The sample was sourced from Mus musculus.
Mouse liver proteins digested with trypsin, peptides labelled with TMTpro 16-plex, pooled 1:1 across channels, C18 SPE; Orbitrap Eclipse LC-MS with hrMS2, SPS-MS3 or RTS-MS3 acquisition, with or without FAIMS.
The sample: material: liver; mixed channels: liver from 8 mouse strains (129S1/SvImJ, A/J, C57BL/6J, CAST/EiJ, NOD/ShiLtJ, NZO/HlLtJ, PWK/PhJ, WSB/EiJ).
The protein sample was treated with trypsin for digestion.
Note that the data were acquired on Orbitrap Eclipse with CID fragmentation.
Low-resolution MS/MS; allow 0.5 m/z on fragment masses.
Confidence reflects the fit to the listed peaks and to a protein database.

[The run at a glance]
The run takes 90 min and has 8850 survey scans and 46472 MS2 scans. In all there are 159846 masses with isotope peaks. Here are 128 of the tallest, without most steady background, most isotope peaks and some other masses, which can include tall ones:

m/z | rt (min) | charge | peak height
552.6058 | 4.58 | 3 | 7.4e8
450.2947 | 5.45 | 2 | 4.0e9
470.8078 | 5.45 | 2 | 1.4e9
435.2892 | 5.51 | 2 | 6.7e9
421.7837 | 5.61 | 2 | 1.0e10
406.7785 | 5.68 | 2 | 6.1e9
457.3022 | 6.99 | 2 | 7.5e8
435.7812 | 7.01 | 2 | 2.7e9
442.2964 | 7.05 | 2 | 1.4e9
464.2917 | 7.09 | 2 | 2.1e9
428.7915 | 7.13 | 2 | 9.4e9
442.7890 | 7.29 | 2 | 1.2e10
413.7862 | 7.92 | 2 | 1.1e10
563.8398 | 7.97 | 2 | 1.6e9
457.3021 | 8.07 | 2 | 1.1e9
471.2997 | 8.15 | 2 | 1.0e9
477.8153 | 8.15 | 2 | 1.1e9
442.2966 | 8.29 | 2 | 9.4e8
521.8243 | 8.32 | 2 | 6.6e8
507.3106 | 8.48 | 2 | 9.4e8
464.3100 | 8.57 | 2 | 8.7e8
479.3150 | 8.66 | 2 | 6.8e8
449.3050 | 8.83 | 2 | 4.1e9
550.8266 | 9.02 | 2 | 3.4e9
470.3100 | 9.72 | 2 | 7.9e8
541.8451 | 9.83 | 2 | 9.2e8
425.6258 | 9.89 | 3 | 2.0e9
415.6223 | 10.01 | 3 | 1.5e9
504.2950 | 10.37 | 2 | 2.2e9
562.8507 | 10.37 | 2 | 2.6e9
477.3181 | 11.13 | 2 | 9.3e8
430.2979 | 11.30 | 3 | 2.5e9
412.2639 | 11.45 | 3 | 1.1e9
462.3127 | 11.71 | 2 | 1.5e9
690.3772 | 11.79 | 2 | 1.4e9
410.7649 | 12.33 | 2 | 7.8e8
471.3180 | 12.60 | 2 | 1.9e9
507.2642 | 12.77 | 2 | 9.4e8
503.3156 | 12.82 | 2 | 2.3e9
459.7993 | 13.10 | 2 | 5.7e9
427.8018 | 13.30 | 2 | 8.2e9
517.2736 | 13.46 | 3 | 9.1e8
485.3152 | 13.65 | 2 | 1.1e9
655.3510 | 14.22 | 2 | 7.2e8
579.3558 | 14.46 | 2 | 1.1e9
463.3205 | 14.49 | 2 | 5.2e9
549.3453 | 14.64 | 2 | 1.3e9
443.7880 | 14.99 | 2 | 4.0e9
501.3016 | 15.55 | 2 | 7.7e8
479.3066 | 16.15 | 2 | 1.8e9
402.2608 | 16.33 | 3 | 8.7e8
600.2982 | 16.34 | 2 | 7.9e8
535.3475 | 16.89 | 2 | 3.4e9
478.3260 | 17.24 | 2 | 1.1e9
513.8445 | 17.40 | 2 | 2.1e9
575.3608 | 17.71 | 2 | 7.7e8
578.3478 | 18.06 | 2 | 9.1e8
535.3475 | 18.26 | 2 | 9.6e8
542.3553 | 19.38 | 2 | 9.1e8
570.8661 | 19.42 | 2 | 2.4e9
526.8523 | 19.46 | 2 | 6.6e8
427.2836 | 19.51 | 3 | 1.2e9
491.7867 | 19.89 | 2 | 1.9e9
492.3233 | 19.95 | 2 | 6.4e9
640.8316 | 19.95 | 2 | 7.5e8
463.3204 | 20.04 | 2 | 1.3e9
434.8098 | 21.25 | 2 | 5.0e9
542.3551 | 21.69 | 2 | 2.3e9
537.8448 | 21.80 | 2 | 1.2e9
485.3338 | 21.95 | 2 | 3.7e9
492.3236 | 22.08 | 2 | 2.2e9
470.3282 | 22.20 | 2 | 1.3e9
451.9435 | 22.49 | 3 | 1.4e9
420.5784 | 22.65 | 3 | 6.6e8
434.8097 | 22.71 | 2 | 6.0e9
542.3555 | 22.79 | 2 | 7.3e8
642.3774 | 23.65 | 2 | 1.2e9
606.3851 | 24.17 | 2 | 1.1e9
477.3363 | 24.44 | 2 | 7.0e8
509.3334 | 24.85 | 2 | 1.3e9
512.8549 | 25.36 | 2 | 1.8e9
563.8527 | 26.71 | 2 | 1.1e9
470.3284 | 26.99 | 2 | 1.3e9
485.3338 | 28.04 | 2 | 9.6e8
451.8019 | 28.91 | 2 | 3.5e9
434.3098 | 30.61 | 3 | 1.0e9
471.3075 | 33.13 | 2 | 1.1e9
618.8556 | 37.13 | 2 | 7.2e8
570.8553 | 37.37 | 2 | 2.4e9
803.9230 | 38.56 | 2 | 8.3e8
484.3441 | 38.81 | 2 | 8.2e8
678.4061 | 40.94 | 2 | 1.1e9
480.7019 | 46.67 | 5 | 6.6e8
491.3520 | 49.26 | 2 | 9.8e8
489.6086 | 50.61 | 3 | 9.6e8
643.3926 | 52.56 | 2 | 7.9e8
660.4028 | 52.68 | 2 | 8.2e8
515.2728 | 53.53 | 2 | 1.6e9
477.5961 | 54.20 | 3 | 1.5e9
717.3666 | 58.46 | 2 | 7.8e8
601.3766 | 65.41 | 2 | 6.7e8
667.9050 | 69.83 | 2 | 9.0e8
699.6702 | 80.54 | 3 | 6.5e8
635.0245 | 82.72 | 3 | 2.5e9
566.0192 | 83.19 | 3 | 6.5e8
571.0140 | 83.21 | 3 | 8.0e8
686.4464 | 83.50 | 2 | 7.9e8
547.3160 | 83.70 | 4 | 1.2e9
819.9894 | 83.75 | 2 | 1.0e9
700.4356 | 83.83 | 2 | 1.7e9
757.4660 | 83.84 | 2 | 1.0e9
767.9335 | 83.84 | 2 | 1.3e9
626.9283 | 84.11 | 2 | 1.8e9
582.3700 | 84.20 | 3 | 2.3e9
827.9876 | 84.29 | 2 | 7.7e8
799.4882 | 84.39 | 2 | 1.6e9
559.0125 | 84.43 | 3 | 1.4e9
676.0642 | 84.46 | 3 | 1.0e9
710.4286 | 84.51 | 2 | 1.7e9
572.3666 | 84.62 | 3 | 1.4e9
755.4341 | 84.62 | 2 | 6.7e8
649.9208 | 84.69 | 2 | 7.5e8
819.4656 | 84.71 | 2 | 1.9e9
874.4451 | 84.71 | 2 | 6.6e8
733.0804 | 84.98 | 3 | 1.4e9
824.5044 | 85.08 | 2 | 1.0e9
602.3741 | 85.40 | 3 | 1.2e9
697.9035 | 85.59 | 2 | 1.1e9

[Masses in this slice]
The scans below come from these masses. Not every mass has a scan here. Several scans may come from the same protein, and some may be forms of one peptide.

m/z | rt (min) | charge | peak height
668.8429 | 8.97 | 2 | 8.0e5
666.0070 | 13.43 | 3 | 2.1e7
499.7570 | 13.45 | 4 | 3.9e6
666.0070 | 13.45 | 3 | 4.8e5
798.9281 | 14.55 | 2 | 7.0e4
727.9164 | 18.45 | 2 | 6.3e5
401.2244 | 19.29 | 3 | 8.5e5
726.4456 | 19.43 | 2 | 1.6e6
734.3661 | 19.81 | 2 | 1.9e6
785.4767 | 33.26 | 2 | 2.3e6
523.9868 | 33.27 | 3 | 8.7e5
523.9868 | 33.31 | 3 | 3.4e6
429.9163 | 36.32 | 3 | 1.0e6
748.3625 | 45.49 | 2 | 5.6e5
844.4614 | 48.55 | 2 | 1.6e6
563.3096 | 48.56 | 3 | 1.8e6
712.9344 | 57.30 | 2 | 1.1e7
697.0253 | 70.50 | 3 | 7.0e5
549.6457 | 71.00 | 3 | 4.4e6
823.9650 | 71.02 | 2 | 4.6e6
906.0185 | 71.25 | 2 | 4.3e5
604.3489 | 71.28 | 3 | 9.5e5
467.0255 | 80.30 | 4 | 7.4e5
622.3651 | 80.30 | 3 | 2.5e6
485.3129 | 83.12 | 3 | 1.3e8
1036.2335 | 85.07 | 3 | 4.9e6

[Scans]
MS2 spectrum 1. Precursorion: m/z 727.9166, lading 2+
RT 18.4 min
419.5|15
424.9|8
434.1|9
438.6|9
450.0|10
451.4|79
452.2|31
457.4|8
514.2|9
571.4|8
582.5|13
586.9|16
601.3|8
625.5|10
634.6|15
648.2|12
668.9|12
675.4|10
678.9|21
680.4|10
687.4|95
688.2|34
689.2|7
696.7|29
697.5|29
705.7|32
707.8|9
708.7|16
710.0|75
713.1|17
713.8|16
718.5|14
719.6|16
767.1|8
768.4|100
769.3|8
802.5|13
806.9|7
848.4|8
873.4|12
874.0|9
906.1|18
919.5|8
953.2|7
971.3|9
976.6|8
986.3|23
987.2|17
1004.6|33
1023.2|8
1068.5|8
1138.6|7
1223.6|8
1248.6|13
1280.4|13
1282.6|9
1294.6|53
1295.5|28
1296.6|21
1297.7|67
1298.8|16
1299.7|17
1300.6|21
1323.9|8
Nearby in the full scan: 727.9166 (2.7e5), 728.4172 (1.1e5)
Labelled peaks:
451.4,y1 +K[TMTpro]
687.4,y3 +HV
802.5,y4 +D
873.4,y5 +A
419.5,b1 +[TMTpro]-N
582.5,b2 +Y
768.4,b4 +AD
1004.6,b6 +HV
625.5,a3
452.2,y1 M+1
688.2,y3 M+1
769.3,b4 M+1
Best candidate: [TMTpro]-NYADHVK[TMTpro] (95%)
Source protein: Oxaloacetate tautomerase FAHD1, mitochondrial (Fahd1, Q8R0F8)

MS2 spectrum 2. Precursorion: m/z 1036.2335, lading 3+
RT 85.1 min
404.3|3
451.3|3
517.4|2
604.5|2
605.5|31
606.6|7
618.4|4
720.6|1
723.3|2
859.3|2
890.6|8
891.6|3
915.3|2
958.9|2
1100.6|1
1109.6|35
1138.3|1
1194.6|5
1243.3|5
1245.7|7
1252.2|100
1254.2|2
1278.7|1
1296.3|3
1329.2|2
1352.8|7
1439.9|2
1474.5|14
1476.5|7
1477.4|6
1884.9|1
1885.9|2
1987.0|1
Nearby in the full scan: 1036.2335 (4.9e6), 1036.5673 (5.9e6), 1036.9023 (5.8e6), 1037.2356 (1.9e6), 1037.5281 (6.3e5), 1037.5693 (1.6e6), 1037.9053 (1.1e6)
Labelled peaks:
451.3,y1 +K[TMTpro]
605.5,y3 +PG
890.6,y6 +GLD
1278.7,y9 +SWD
404.3,b1 +[TMTpro]-V
517.4,b2 +L
618.4,b3 +T
915.3,b14 2+
1109.6,b17 2+ +SWD
1194.6,b19 2+ +GL
606.6,y3 M+1
891.6,y6 M+1
Best candidate: [TMTpro]-VLTPTQVMNRPSSISWDGLDPGK[TMTpro] (90%)
Source protein: Phosphatidylethanolamine-binding protein 1 (Pebp1, P70296)

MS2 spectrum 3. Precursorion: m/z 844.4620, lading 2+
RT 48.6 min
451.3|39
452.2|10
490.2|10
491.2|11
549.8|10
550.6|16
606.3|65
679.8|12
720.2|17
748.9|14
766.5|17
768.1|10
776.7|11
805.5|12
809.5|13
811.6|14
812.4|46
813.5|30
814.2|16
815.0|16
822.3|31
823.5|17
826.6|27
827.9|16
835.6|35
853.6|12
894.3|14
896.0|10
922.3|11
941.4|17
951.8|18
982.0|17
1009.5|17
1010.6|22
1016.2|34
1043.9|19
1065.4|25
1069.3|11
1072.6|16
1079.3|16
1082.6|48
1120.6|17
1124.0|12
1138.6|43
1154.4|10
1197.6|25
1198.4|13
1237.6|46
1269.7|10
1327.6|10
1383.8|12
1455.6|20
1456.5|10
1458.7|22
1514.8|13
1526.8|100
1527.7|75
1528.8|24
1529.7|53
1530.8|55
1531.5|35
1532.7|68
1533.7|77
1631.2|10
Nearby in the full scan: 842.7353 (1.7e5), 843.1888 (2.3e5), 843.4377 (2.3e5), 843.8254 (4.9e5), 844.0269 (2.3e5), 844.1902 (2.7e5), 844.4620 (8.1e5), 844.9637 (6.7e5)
Labelled peaks:
451.3,y1 +K[TMTpro]
766.5,y4 +SEV
853.6,y5 +S
1082.6,y7 +QT
1197.6,y8 +D
491.2,b1 +[TMTpro]-W
606.3,b2 +D
922.3,b5 +QTS
1009.5,b6 +S
1138.6,b7 +E
1237.6,b8 +V
1120.6,b7-H2O
835.6,prec-H2O 2+
452.2,y1 M+1
1198.4,y8 M+1
Best candidate: [TMTpro]-WDQTSSEVK[TMTpro] (99%)
Source protein: Retinol dehydrogenase 7 (Rdh7, O88451)

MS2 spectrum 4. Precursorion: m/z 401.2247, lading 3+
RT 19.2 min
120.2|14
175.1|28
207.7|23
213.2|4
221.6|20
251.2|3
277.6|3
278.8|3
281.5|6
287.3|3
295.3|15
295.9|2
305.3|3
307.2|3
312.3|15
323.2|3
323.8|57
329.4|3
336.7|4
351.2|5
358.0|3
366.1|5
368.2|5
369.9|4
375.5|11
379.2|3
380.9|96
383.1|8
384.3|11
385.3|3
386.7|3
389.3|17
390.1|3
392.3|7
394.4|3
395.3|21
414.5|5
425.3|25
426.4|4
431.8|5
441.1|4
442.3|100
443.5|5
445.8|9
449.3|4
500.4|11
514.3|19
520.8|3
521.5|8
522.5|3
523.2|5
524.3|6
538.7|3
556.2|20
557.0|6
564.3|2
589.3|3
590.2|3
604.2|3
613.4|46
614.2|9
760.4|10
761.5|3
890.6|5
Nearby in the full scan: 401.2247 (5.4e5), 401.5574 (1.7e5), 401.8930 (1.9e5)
Labelled peaks:
175.1,y1 +R
312.3,y2 +H
425.3,y3 +L
213.2,y3 2+
278.8,y4 2+ +M
613.4,y5 +G
307.2,y5 2+
760.4,y6 +F
380.9,y6 2+
442.3,b1 +[TMTpro]-H
221.6,b1 2+
589.3,b2 +F
323.8,b3 2+ +G
389.3,b4 2+ +M
890.6,b5 +L
445.8,b5 2+
514.3,b6 2+ +H
295.3,b2 2+ or y2-NH3
395.3,prec-H2O 3+
120.2,Imm-F
426.4,y3 M+1
443.5,b1 M+1
614.2,y5 M+1
761.5,y6 M+1
Best candidate: [TMTpro]-HFGMLHR (99%)
Source protein: Hsp90 co-chaperone Cdc37 (Cdc37, Q61081)

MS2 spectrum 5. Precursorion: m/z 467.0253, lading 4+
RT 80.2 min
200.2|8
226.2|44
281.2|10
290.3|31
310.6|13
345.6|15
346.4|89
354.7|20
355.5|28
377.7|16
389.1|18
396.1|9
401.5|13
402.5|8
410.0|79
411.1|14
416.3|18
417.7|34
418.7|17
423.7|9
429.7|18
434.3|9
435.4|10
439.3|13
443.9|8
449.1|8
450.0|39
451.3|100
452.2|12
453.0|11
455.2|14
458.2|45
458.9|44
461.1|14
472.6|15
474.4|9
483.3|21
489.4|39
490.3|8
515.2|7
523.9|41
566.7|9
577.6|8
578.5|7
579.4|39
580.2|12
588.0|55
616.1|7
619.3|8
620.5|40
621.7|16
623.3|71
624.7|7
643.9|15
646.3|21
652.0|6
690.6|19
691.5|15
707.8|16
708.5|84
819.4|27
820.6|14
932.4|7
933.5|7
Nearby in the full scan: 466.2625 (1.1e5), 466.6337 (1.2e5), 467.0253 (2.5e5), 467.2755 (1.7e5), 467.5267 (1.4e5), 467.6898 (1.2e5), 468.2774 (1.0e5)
Labelled peaks:
451.3,y1 +K[TMTpro]
226.2,y1 2+
579.4,y2 +Q
290.3,y2 2+
708.5,y3 +E
354.7,y3 2+
933.5,y5 +PQ
523.9,y6 2+ +L
588.0,y7 2+ +Q
623.3,y8 2+ +A
489.4,b2 +[TMTpro]-AI
620.5,b3 +M
410.0,b5 2+ +AQ
643.9,b9 2+
434.3,y1-NH3
819.4,b5 or y4-NH3
452.2,y1 M+1
490.3,b2 M+1
580.2,y2 M+1
Best candidate: [TMTpro]-AIMAQLPQEQK[TMTpro] (99%)
Source protein: Catenin alpha-1 (Ctnna1, P26231)

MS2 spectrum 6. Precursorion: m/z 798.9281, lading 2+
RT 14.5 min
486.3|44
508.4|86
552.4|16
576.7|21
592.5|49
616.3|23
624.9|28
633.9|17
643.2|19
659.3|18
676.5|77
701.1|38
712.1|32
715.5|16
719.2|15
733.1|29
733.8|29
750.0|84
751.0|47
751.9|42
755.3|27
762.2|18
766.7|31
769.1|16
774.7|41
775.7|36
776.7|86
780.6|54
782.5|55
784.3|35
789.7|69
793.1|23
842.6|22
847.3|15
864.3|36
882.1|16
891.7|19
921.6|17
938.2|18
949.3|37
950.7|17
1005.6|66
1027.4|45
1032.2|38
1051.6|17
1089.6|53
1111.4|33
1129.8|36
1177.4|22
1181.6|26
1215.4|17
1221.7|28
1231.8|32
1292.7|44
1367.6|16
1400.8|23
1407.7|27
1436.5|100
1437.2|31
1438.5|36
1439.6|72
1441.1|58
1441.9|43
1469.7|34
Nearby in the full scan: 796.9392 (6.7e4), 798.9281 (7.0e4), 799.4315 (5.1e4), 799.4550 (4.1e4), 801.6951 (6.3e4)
Labelled peaks:
508.4,y2 +GK[TMTpro]
676.5,y4 +PA
1005.6,y9
592.5,b3 +[TMTpro]-S[Formyl]GD
864.3,b7
921.6,b8 +G
1089.6,b10 +PA
715.5,y5-H2O
789.7,prec-H2O 2+
Best candidate: [TMTpro]-S[Formyl]GDGGSAGPAGK[TMTpro] (90%)
Source protein: Protein CDV3 (Cdv3, Q4VAA2)

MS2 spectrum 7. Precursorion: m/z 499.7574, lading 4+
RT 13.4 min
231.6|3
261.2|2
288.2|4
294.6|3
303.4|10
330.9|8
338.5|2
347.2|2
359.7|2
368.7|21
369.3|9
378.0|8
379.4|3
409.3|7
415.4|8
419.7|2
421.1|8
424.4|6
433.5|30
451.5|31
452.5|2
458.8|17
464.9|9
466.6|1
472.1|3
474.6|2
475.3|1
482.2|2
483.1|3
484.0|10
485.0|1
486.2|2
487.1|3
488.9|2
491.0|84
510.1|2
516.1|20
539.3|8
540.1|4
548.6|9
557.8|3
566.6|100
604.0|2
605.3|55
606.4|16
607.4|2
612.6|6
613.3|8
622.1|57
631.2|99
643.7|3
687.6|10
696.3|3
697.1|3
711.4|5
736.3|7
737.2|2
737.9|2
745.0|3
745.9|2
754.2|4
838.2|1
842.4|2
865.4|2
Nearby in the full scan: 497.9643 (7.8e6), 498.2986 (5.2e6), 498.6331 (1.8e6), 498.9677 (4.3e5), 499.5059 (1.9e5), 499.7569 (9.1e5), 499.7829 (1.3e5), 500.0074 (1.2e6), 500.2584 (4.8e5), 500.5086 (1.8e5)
Labelled peaks:
516.1,y6 2+
566.6,y7 2+ +T
378.0,y7 3+
631.2,y8 2+ +E
421.1,y8 3+
696.3,y9 2+ +M
464.9,y9 3+
754.2,y10 2+ +D
605.3,b3 +[TMTpro]-GQD
303.4,b3 2+
736.3,b4 +M
368.7,b4 2+
865.4,b5 +E
484.0,b6 2+ +T
548.6,b7 2+ +E
687.6,y9-H2O 2+
433.5,y1-H2O or b5 2+
451.5,y1 or y5 2+
606.4,b3 M+1
737.2,b4 M+1
Best candidate: [TMTpro]-GQDMETEAHQNK[TMTpro] (99%)
Source protein: Transmembrane emp24 domain-containing protein 2 (Tmed2, Q9R0Q3)

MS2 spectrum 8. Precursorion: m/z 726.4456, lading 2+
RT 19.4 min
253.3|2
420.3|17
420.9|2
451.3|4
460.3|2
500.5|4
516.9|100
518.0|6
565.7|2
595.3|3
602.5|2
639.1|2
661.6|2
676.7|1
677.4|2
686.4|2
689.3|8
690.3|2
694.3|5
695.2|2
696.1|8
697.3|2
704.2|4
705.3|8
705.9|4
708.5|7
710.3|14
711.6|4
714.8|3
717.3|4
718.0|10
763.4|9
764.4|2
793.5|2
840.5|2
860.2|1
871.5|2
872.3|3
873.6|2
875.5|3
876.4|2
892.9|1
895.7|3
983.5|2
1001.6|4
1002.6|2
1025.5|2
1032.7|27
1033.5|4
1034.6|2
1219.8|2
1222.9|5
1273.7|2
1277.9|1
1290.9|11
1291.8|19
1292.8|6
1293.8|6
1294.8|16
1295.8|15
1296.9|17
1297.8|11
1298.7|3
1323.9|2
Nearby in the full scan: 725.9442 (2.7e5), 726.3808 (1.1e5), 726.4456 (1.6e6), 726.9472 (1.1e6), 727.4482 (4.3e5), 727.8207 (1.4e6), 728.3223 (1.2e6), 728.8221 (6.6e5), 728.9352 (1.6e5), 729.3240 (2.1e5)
Labelled peaks:
451.3,y1 +K[TMTpro]
595.3,y3 +GS
763.4,y5 +PA
1032.7,y7 +LR
516.9,y7 2+
420.3,b1 +[TMTpro]-D
689.3,b3 +LR
1001.6,b7
690.3,b3 M+1
764.4,y5 M+1
1002.6,b7 M+1
1033.5,y7 M+1
Best candidate: [TMTpro]-DLRPAGSK[TMTpro] (90%)
Source protein: Very-long-chain enoyl-CoA reductase (Tecr, Q9CY27)

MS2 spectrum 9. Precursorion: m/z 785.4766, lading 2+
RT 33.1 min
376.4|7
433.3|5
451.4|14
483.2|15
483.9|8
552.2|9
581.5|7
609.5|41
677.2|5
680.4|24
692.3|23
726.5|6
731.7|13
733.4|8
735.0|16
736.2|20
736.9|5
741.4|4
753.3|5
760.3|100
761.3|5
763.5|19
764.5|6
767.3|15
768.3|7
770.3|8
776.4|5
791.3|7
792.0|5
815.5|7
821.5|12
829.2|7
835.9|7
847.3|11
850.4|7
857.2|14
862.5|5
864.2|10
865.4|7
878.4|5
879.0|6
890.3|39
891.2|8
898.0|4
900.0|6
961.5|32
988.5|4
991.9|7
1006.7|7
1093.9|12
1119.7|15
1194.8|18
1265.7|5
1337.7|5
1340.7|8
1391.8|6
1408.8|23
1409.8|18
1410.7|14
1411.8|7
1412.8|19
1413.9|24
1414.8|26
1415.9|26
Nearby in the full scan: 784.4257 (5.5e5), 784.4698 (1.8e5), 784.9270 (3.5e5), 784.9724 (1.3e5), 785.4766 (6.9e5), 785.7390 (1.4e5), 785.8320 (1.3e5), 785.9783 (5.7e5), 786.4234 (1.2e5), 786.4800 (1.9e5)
Labelled peaks:
451.4,y1 +K[TMTpro]
552.2,y2 +T
609.5,y3 +G
680.4,y4 +A
1006.7,y7 +QVV
1093.9,y8 +S
1194.8,y9 +T
376.4,b1 +[TMTpro]-A
692.3,b4 +TSQ
791.3,b5 +V
890.3,b6 +V
961.5,b7 +A
1119.7,b9 +GT
433.3,y1-H2O
988.5,y7-H2O
763.5,a5
862.5,a6
891.2,b6 M+1
Best candidate: [TMTpro]-ATSQVVAGTK[TMTpro] (99%)
Source protein: Kininogen-1 (Kng1, O08677)

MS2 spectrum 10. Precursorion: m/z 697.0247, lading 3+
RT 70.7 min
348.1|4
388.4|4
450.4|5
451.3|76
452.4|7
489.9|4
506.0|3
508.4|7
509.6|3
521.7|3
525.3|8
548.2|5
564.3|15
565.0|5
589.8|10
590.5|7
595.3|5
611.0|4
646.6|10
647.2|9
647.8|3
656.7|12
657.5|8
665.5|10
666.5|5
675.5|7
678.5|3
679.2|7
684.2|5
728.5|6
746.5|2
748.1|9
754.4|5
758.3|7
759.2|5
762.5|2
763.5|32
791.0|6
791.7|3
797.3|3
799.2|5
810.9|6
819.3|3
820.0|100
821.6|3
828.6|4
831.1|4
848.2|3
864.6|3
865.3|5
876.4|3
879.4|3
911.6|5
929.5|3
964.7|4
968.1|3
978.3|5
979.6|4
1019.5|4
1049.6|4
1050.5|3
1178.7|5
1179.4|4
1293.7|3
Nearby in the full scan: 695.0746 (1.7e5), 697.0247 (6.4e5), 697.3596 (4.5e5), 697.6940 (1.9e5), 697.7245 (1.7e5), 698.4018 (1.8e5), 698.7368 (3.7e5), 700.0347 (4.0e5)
Labelled peaks:
451.3,y1 +K[TMTpro]
564.3,y2 +I
828.6,y12 2+
865.3,b5
1049.6,b7 +LA
1178.7,b8 +E
589.8,b8 2+
1293.7,b9 +D
647.2,b9 2+
763.5,b11 2+ +CE
820.0,b12 2+ +I
675.5,y3-H2O
452.4,y1 M+1
1050.5,b7 M+1
Best candidate: [TMTpro]-ESNTELAEDCEIK[TMTpro] (99%)
Source protein: Kininogen-1 (Kng1, O08677)

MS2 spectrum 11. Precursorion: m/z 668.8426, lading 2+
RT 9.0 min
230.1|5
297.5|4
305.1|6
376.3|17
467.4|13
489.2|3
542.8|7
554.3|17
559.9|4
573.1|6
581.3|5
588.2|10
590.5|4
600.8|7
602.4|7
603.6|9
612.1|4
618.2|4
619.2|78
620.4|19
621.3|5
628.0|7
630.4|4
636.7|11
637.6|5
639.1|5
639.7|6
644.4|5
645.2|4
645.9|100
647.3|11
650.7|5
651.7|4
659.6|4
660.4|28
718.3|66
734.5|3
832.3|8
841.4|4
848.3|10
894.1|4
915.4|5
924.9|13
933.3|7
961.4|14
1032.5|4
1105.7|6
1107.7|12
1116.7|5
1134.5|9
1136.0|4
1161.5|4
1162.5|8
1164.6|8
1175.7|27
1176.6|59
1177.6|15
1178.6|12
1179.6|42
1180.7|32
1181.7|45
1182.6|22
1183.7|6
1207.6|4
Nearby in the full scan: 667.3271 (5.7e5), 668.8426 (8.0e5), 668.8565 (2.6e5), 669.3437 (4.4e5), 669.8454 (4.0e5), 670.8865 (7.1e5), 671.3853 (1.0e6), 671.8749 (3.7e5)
Labelled peaks:
619.2,y5
848.3,y7 +ND
961.4,y8 +I
376.3,b1 +[TMTpro]-A
489.2,b2 +I
718.3,b4 +ND
832.3,b5 +N
933.3,b6 +T
1162.5,b8 +NS[Formyl]
915.4,b6-H2O
620.4,y5 M+1
Best candidate: [TMTpro]-AINDNTNS[Formyl]R (85%)
Source protein: Transmembrane emp24 domain-containing protein 2 (Tmed2, Q9R0Q3)

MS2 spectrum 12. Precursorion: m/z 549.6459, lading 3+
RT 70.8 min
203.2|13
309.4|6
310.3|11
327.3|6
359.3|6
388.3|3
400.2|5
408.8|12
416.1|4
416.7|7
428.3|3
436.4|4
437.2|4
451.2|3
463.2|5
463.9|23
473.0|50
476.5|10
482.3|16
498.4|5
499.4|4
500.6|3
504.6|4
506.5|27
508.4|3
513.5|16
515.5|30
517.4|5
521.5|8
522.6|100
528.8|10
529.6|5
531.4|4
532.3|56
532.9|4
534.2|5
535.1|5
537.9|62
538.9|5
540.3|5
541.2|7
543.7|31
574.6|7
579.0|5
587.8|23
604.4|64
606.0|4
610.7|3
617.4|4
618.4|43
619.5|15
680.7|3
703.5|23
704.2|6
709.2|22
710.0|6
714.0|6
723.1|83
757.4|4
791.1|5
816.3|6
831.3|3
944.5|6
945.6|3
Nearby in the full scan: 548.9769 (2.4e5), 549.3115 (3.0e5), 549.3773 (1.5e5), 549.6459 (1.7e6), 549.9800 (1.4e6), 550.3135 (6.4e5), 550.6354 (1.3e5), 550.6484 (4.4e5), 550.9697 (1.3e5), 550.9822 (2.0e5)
Labelled peaks:
203.2,y2 +PS
359.3,y3 +R
604.4,y5 +MN
703.5,y6 +V
831.3,y7 +Q
515.5,y9 2+ +PT
517.4,b2 +[TMTpro]-VL
618.4,b3 +T
408.8,b5 2+ +PT
944.5,b6 +Q
473.0,b6 2+
522.6,b7 2+ +V
587.8,b8 2+ +M
723.1,b10 2+ +NR
506.5,y9-H2O 2+
463.9,b6-H2O 2+
513.5,b7-H2O 2+
543.7,prec-H2O 3+
619.5,b3 M+1
945.6,b6 M+1
Best candidate: [TMTpro]-VLTPTQVMNRPS (99%)
Source protein: Phosphatidylethanolamine-binding protein 1 (Pebp1, P70296)

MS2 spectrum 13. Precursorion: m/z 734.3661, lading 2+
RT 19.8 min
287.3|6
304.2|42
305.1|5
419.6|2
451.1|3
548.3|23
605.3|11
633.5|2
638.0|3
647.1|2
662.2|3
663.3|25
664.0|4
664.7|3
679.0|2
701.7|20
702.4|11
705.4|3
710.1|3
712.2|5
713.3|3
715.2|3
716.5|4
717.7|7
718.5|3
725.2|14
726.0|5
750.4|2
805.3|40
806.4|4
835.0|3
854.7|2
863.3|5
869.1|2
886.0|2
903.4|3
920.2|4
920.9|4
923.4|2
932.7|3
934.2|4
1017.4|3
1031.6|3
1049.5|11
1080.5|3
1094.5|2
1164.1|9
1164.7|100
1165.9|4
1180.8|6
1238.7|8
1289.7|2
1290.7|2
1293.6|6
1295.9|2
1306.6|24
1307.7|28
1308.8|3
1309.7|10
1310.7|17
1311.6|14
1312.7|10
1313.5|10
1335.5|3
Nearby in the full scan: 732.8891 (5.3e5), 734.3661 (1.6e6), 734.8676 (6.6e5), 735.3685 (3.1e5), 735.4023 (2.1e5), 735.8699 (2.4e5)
Labelled peaks:
304.2,y2 +ER
605.3,y5 +SVD
805.3,y7 +SL
548.3,b2 +[TMTpro]-NE
663.3,b3 +D
750.4,b4 +S
1164.7,b8
1293.6,b9 +E
903.4,y8-NH3
1031.6,b7-H2O
1049.5,b7 or y9
725.2,prec-H2O 2+
806.4,y7 M+1
Best candidate: [TMTpro]-NEDSLSVDER (99%)
Source protein: Complement component C6 (C6, E9Q6D8)

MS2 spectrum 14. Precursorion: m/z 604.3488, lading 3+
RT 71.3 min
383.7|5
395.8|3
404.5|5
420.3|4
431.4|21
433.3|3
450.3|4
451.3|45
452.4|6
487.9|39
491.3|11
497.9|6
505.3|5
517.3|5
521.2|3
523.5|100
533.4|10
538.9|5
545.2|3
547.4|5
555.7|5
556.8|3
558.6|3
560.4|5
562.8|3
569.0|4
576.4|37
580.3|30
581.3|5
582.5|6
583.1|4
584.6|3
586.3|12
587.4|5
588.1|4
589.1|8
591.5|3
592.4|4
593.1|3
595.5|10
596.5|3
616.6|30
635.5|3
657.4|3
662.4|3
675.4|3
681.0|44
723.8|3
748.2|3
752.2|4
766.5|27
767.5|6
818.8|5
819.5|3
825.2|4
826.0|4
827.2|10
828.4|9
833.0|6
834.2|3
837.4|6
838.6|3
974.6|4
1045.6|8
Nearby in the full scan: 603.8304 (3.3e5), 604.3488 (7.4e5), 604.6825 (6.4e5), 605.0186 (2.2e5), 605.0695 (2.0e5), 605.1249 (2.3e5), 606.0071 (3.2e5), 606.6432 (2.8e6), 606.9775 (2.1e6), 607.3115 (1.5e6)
Labelled peaks:
451.3,y1 +K[TMTpro]
580.3,y2 +E
766.5,y3 +W
582.5,y8 2+
431.4,b6 2+
974.6,b7 +L
487.9,b7 2+
1045.6,b8 +A
523.5,b8 2+
616.6,b9 2+ +W
681.0,b10 2+ +E
433.3,y1-H2O
819.5,y4-H2O
452.4,y1 M+1
581.3,y2 M+1
767.5,y3 M+1
Best candidate: [TMTpro]-SQQAAALAWEK[TMTpro] (99%)
Source protein: Complement component C6 (C6, E9Q6D8)

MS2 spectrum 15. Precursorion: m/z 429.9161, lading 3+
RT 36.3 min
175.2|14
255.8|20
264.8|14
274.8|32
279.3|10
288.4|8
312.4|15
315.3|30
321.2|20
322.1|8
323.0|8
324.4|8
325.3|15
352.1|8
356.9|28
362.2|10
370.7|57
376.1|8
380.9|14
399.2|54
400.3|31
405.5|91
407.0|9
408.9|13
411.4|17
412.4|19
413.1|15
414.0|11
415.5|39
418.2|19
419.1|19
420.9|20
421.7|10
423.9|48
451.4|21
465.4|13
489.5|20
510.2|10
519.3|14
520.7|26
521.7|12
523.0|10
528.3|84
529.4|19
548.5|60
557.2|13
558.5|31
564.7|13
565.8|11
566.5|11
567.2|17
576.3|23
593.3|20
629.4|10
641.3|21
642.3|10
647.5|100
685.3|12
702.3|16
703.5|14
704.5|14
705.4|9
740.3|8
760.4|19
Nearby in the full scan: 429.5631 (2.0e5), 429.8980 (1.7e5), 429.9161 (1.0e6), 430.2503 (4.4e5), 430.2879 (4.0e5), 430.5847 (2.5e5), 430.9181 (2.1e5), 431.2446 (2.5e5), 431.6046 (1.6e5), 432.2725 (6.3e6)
Labelled peaks:
175.2,y1 +R
399.2,y3 +SH
528.3,y4 +E
264.8,y4 2+
641.3,y5 +L
321.2,y5 2+
356.9,y6 2+ +A
418.2,b1 +[TMTpro]-L
576.3,b3 +AS
647.5,b4 +A
324.4,b4 2+
380.9,b5 2+ +L
315.3,b4-H2O 2+
548.5,a3 or b8-H2O 2+
423.9,prec-H2O 3+
529.4,y4 M+1
642.3,y5 M+1
Best candidate: [TMTpro]-LASALESHR (99%)
Source protein: Peroxisomal membrane protein 11C (Pex11g, Q6P6M5)

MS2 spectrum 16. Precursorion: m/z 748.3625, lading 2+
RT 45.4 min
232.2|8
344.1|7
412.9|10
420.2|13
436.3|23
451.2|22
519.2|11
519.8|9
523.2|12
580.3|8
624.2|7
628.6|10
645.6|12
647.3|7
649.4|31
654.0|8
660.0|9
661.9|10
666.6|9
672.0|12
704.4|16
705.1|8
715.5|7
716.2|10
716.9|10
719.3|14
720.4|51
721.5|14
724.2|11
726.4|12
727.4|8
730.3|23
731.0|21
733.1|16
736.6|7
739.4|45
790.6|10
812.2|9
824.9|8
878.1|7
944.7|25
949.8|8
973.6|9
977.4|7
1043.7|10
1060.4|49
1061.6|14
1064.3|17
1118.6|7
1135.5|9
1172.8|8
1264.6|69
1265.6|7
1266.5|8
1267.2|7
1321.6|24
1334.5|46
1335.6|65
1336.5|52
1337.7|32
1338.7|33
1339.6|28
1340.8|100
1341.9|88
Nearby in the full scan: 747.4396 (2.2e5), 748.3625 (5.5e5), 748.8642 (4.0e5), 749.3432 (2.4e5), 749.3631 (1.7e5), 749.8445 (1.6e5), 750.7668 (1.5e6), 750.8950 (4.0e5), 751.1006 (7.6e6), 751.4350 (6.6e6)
Labelled peaks:
232.2,y2 +GR
519.2,y5 +SAE
1060.4,y10
436.3,b1 +[TMTpro]-M
523.2,b2 +S
977.4,b6
1135.5,b8 +SA
1264.6,b9 +E
1321.6,b10 +G
344.1,y3-NH3
1118.6,b8-NH3
739.4,prec-H2O 2+
1061.6,y10 M+1
1265.6,b9 M+1
Best candidate: [TMTpro]-MSYSGFSAEGR (99%)
Source protein: BRISC complex subunit Abraxas 2 (Abraxas2, Q3TCJ1)

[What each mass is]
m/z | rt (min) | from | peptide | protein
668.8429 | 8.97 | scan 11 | [TMTpro]-AINDNTNS[Formyl]R | Tmed2
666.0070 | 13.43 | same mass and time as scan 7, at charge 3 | [TMTpro]-GQDMETEAHQNK[TMTpro] | Tmed2
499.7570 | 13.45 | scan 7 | [TMTpro]-GQDMETEAHQNK[TMTpro] | Tmed2
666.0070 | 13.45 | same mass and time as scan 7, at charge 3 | [TMTpro]-GQDMETEAHQNK[TMTpro] | Tmed2
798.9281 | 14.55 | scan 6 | [TMTpro]-S[Formyl]GDGGSAGPAGK[TMTpro] | Cdv3
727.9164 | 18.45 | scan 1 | [TMTpro]-NYADHVK[TMTpro] | Fahd1
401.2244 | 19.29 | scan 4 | [TMTpro]-HFGMLHR | Cdc37
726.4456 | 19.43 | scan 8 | [TMTpro]-DLRPAGSK[TMTpro] | Tecr
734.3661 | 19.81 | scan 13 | [TMTpro]-NEDSLSVDER | C6
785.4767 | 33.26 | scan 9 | [TMTpro]-ATSQVVAGTK[TMTpro] | Kng1
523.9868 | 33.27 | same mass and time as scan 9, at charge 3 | [TMTpro]-ATSQVVAGTK[TMTpro] | Kng1
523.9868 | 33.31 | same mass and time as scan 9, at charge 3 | [TMTpro]-ATSQVVAGTK[TMTpro] | Kng1
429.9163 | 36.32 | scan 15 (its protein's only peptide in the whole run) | [TMTpro]-LASALESHR | Pex11g (rests on one peptide)
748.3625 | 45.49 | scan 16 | [TMTpro]-MSYSGFSAEGR | Abraxas2
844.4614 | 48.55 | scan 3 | [TMTpro]-WDQTSSEVK[TMTpro] | Rdh7
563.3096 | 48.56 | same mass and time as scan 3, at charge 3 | [TMTpro]-WDQTSSEVK[TMTpro] | Rdh7
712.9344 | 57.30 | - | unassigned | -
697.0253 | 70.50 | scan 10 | [TMTpro]-ESNTELAEDCEIK[TMTpro] | Kng1
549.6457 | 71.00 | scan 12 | [TMTpro]-VLTPTQVMNRPS | Pebp1
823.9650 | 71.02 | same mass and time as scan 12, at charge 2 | [TMTpro]-VLTPTQVMNRPS | Pebp1
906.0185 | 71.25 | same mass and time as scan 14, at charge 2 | [TMTpro]-SQQAAALAWEK[TMTpro] | C6
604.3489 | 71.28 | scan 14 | [TMTpro]-SQQAAALAWEK[TMTpro] | C6
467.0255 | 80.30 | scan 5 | [TMTpro]-AIMAQLPQEQK[TMTpro] | Ctnna1
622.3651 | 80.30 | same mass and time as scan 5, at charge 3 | [TMTpro]-AIMAQLPQEQK[TMTpro] | Ctnna1
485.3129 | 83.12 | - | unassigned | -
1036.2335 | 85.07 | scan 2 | [TMTpro]-VLTPTQVMNRPSSISWDGLDPGK[TMTpro] | Pebp1

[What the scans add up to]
- Scans 2 and 12: 2 peptides of Phosphatidylethanolamine-binding protein 1 (Pebp1, P70296). These scans cover residues 40-62 of its 187 residues.
- Scans 7 and 11: 2 peptides of Transmembrane emp24 domain-containing protein 2 (Tmed2, Q9R0Q3). These scans cover residues 118-129 and 160-168 of its 201 residues.
- Scans 9 and 10: 2 peptides of Kininogen-1 (Kng1, O08677). These scans cover residues 306-315 and 330-342 of its 661 residues.
- Scans 13 and 14: 2 peptides of Complement component C6 (C6, E9Q6D8). These scans cover residues 266-275 and 449-459 of its 934 residues.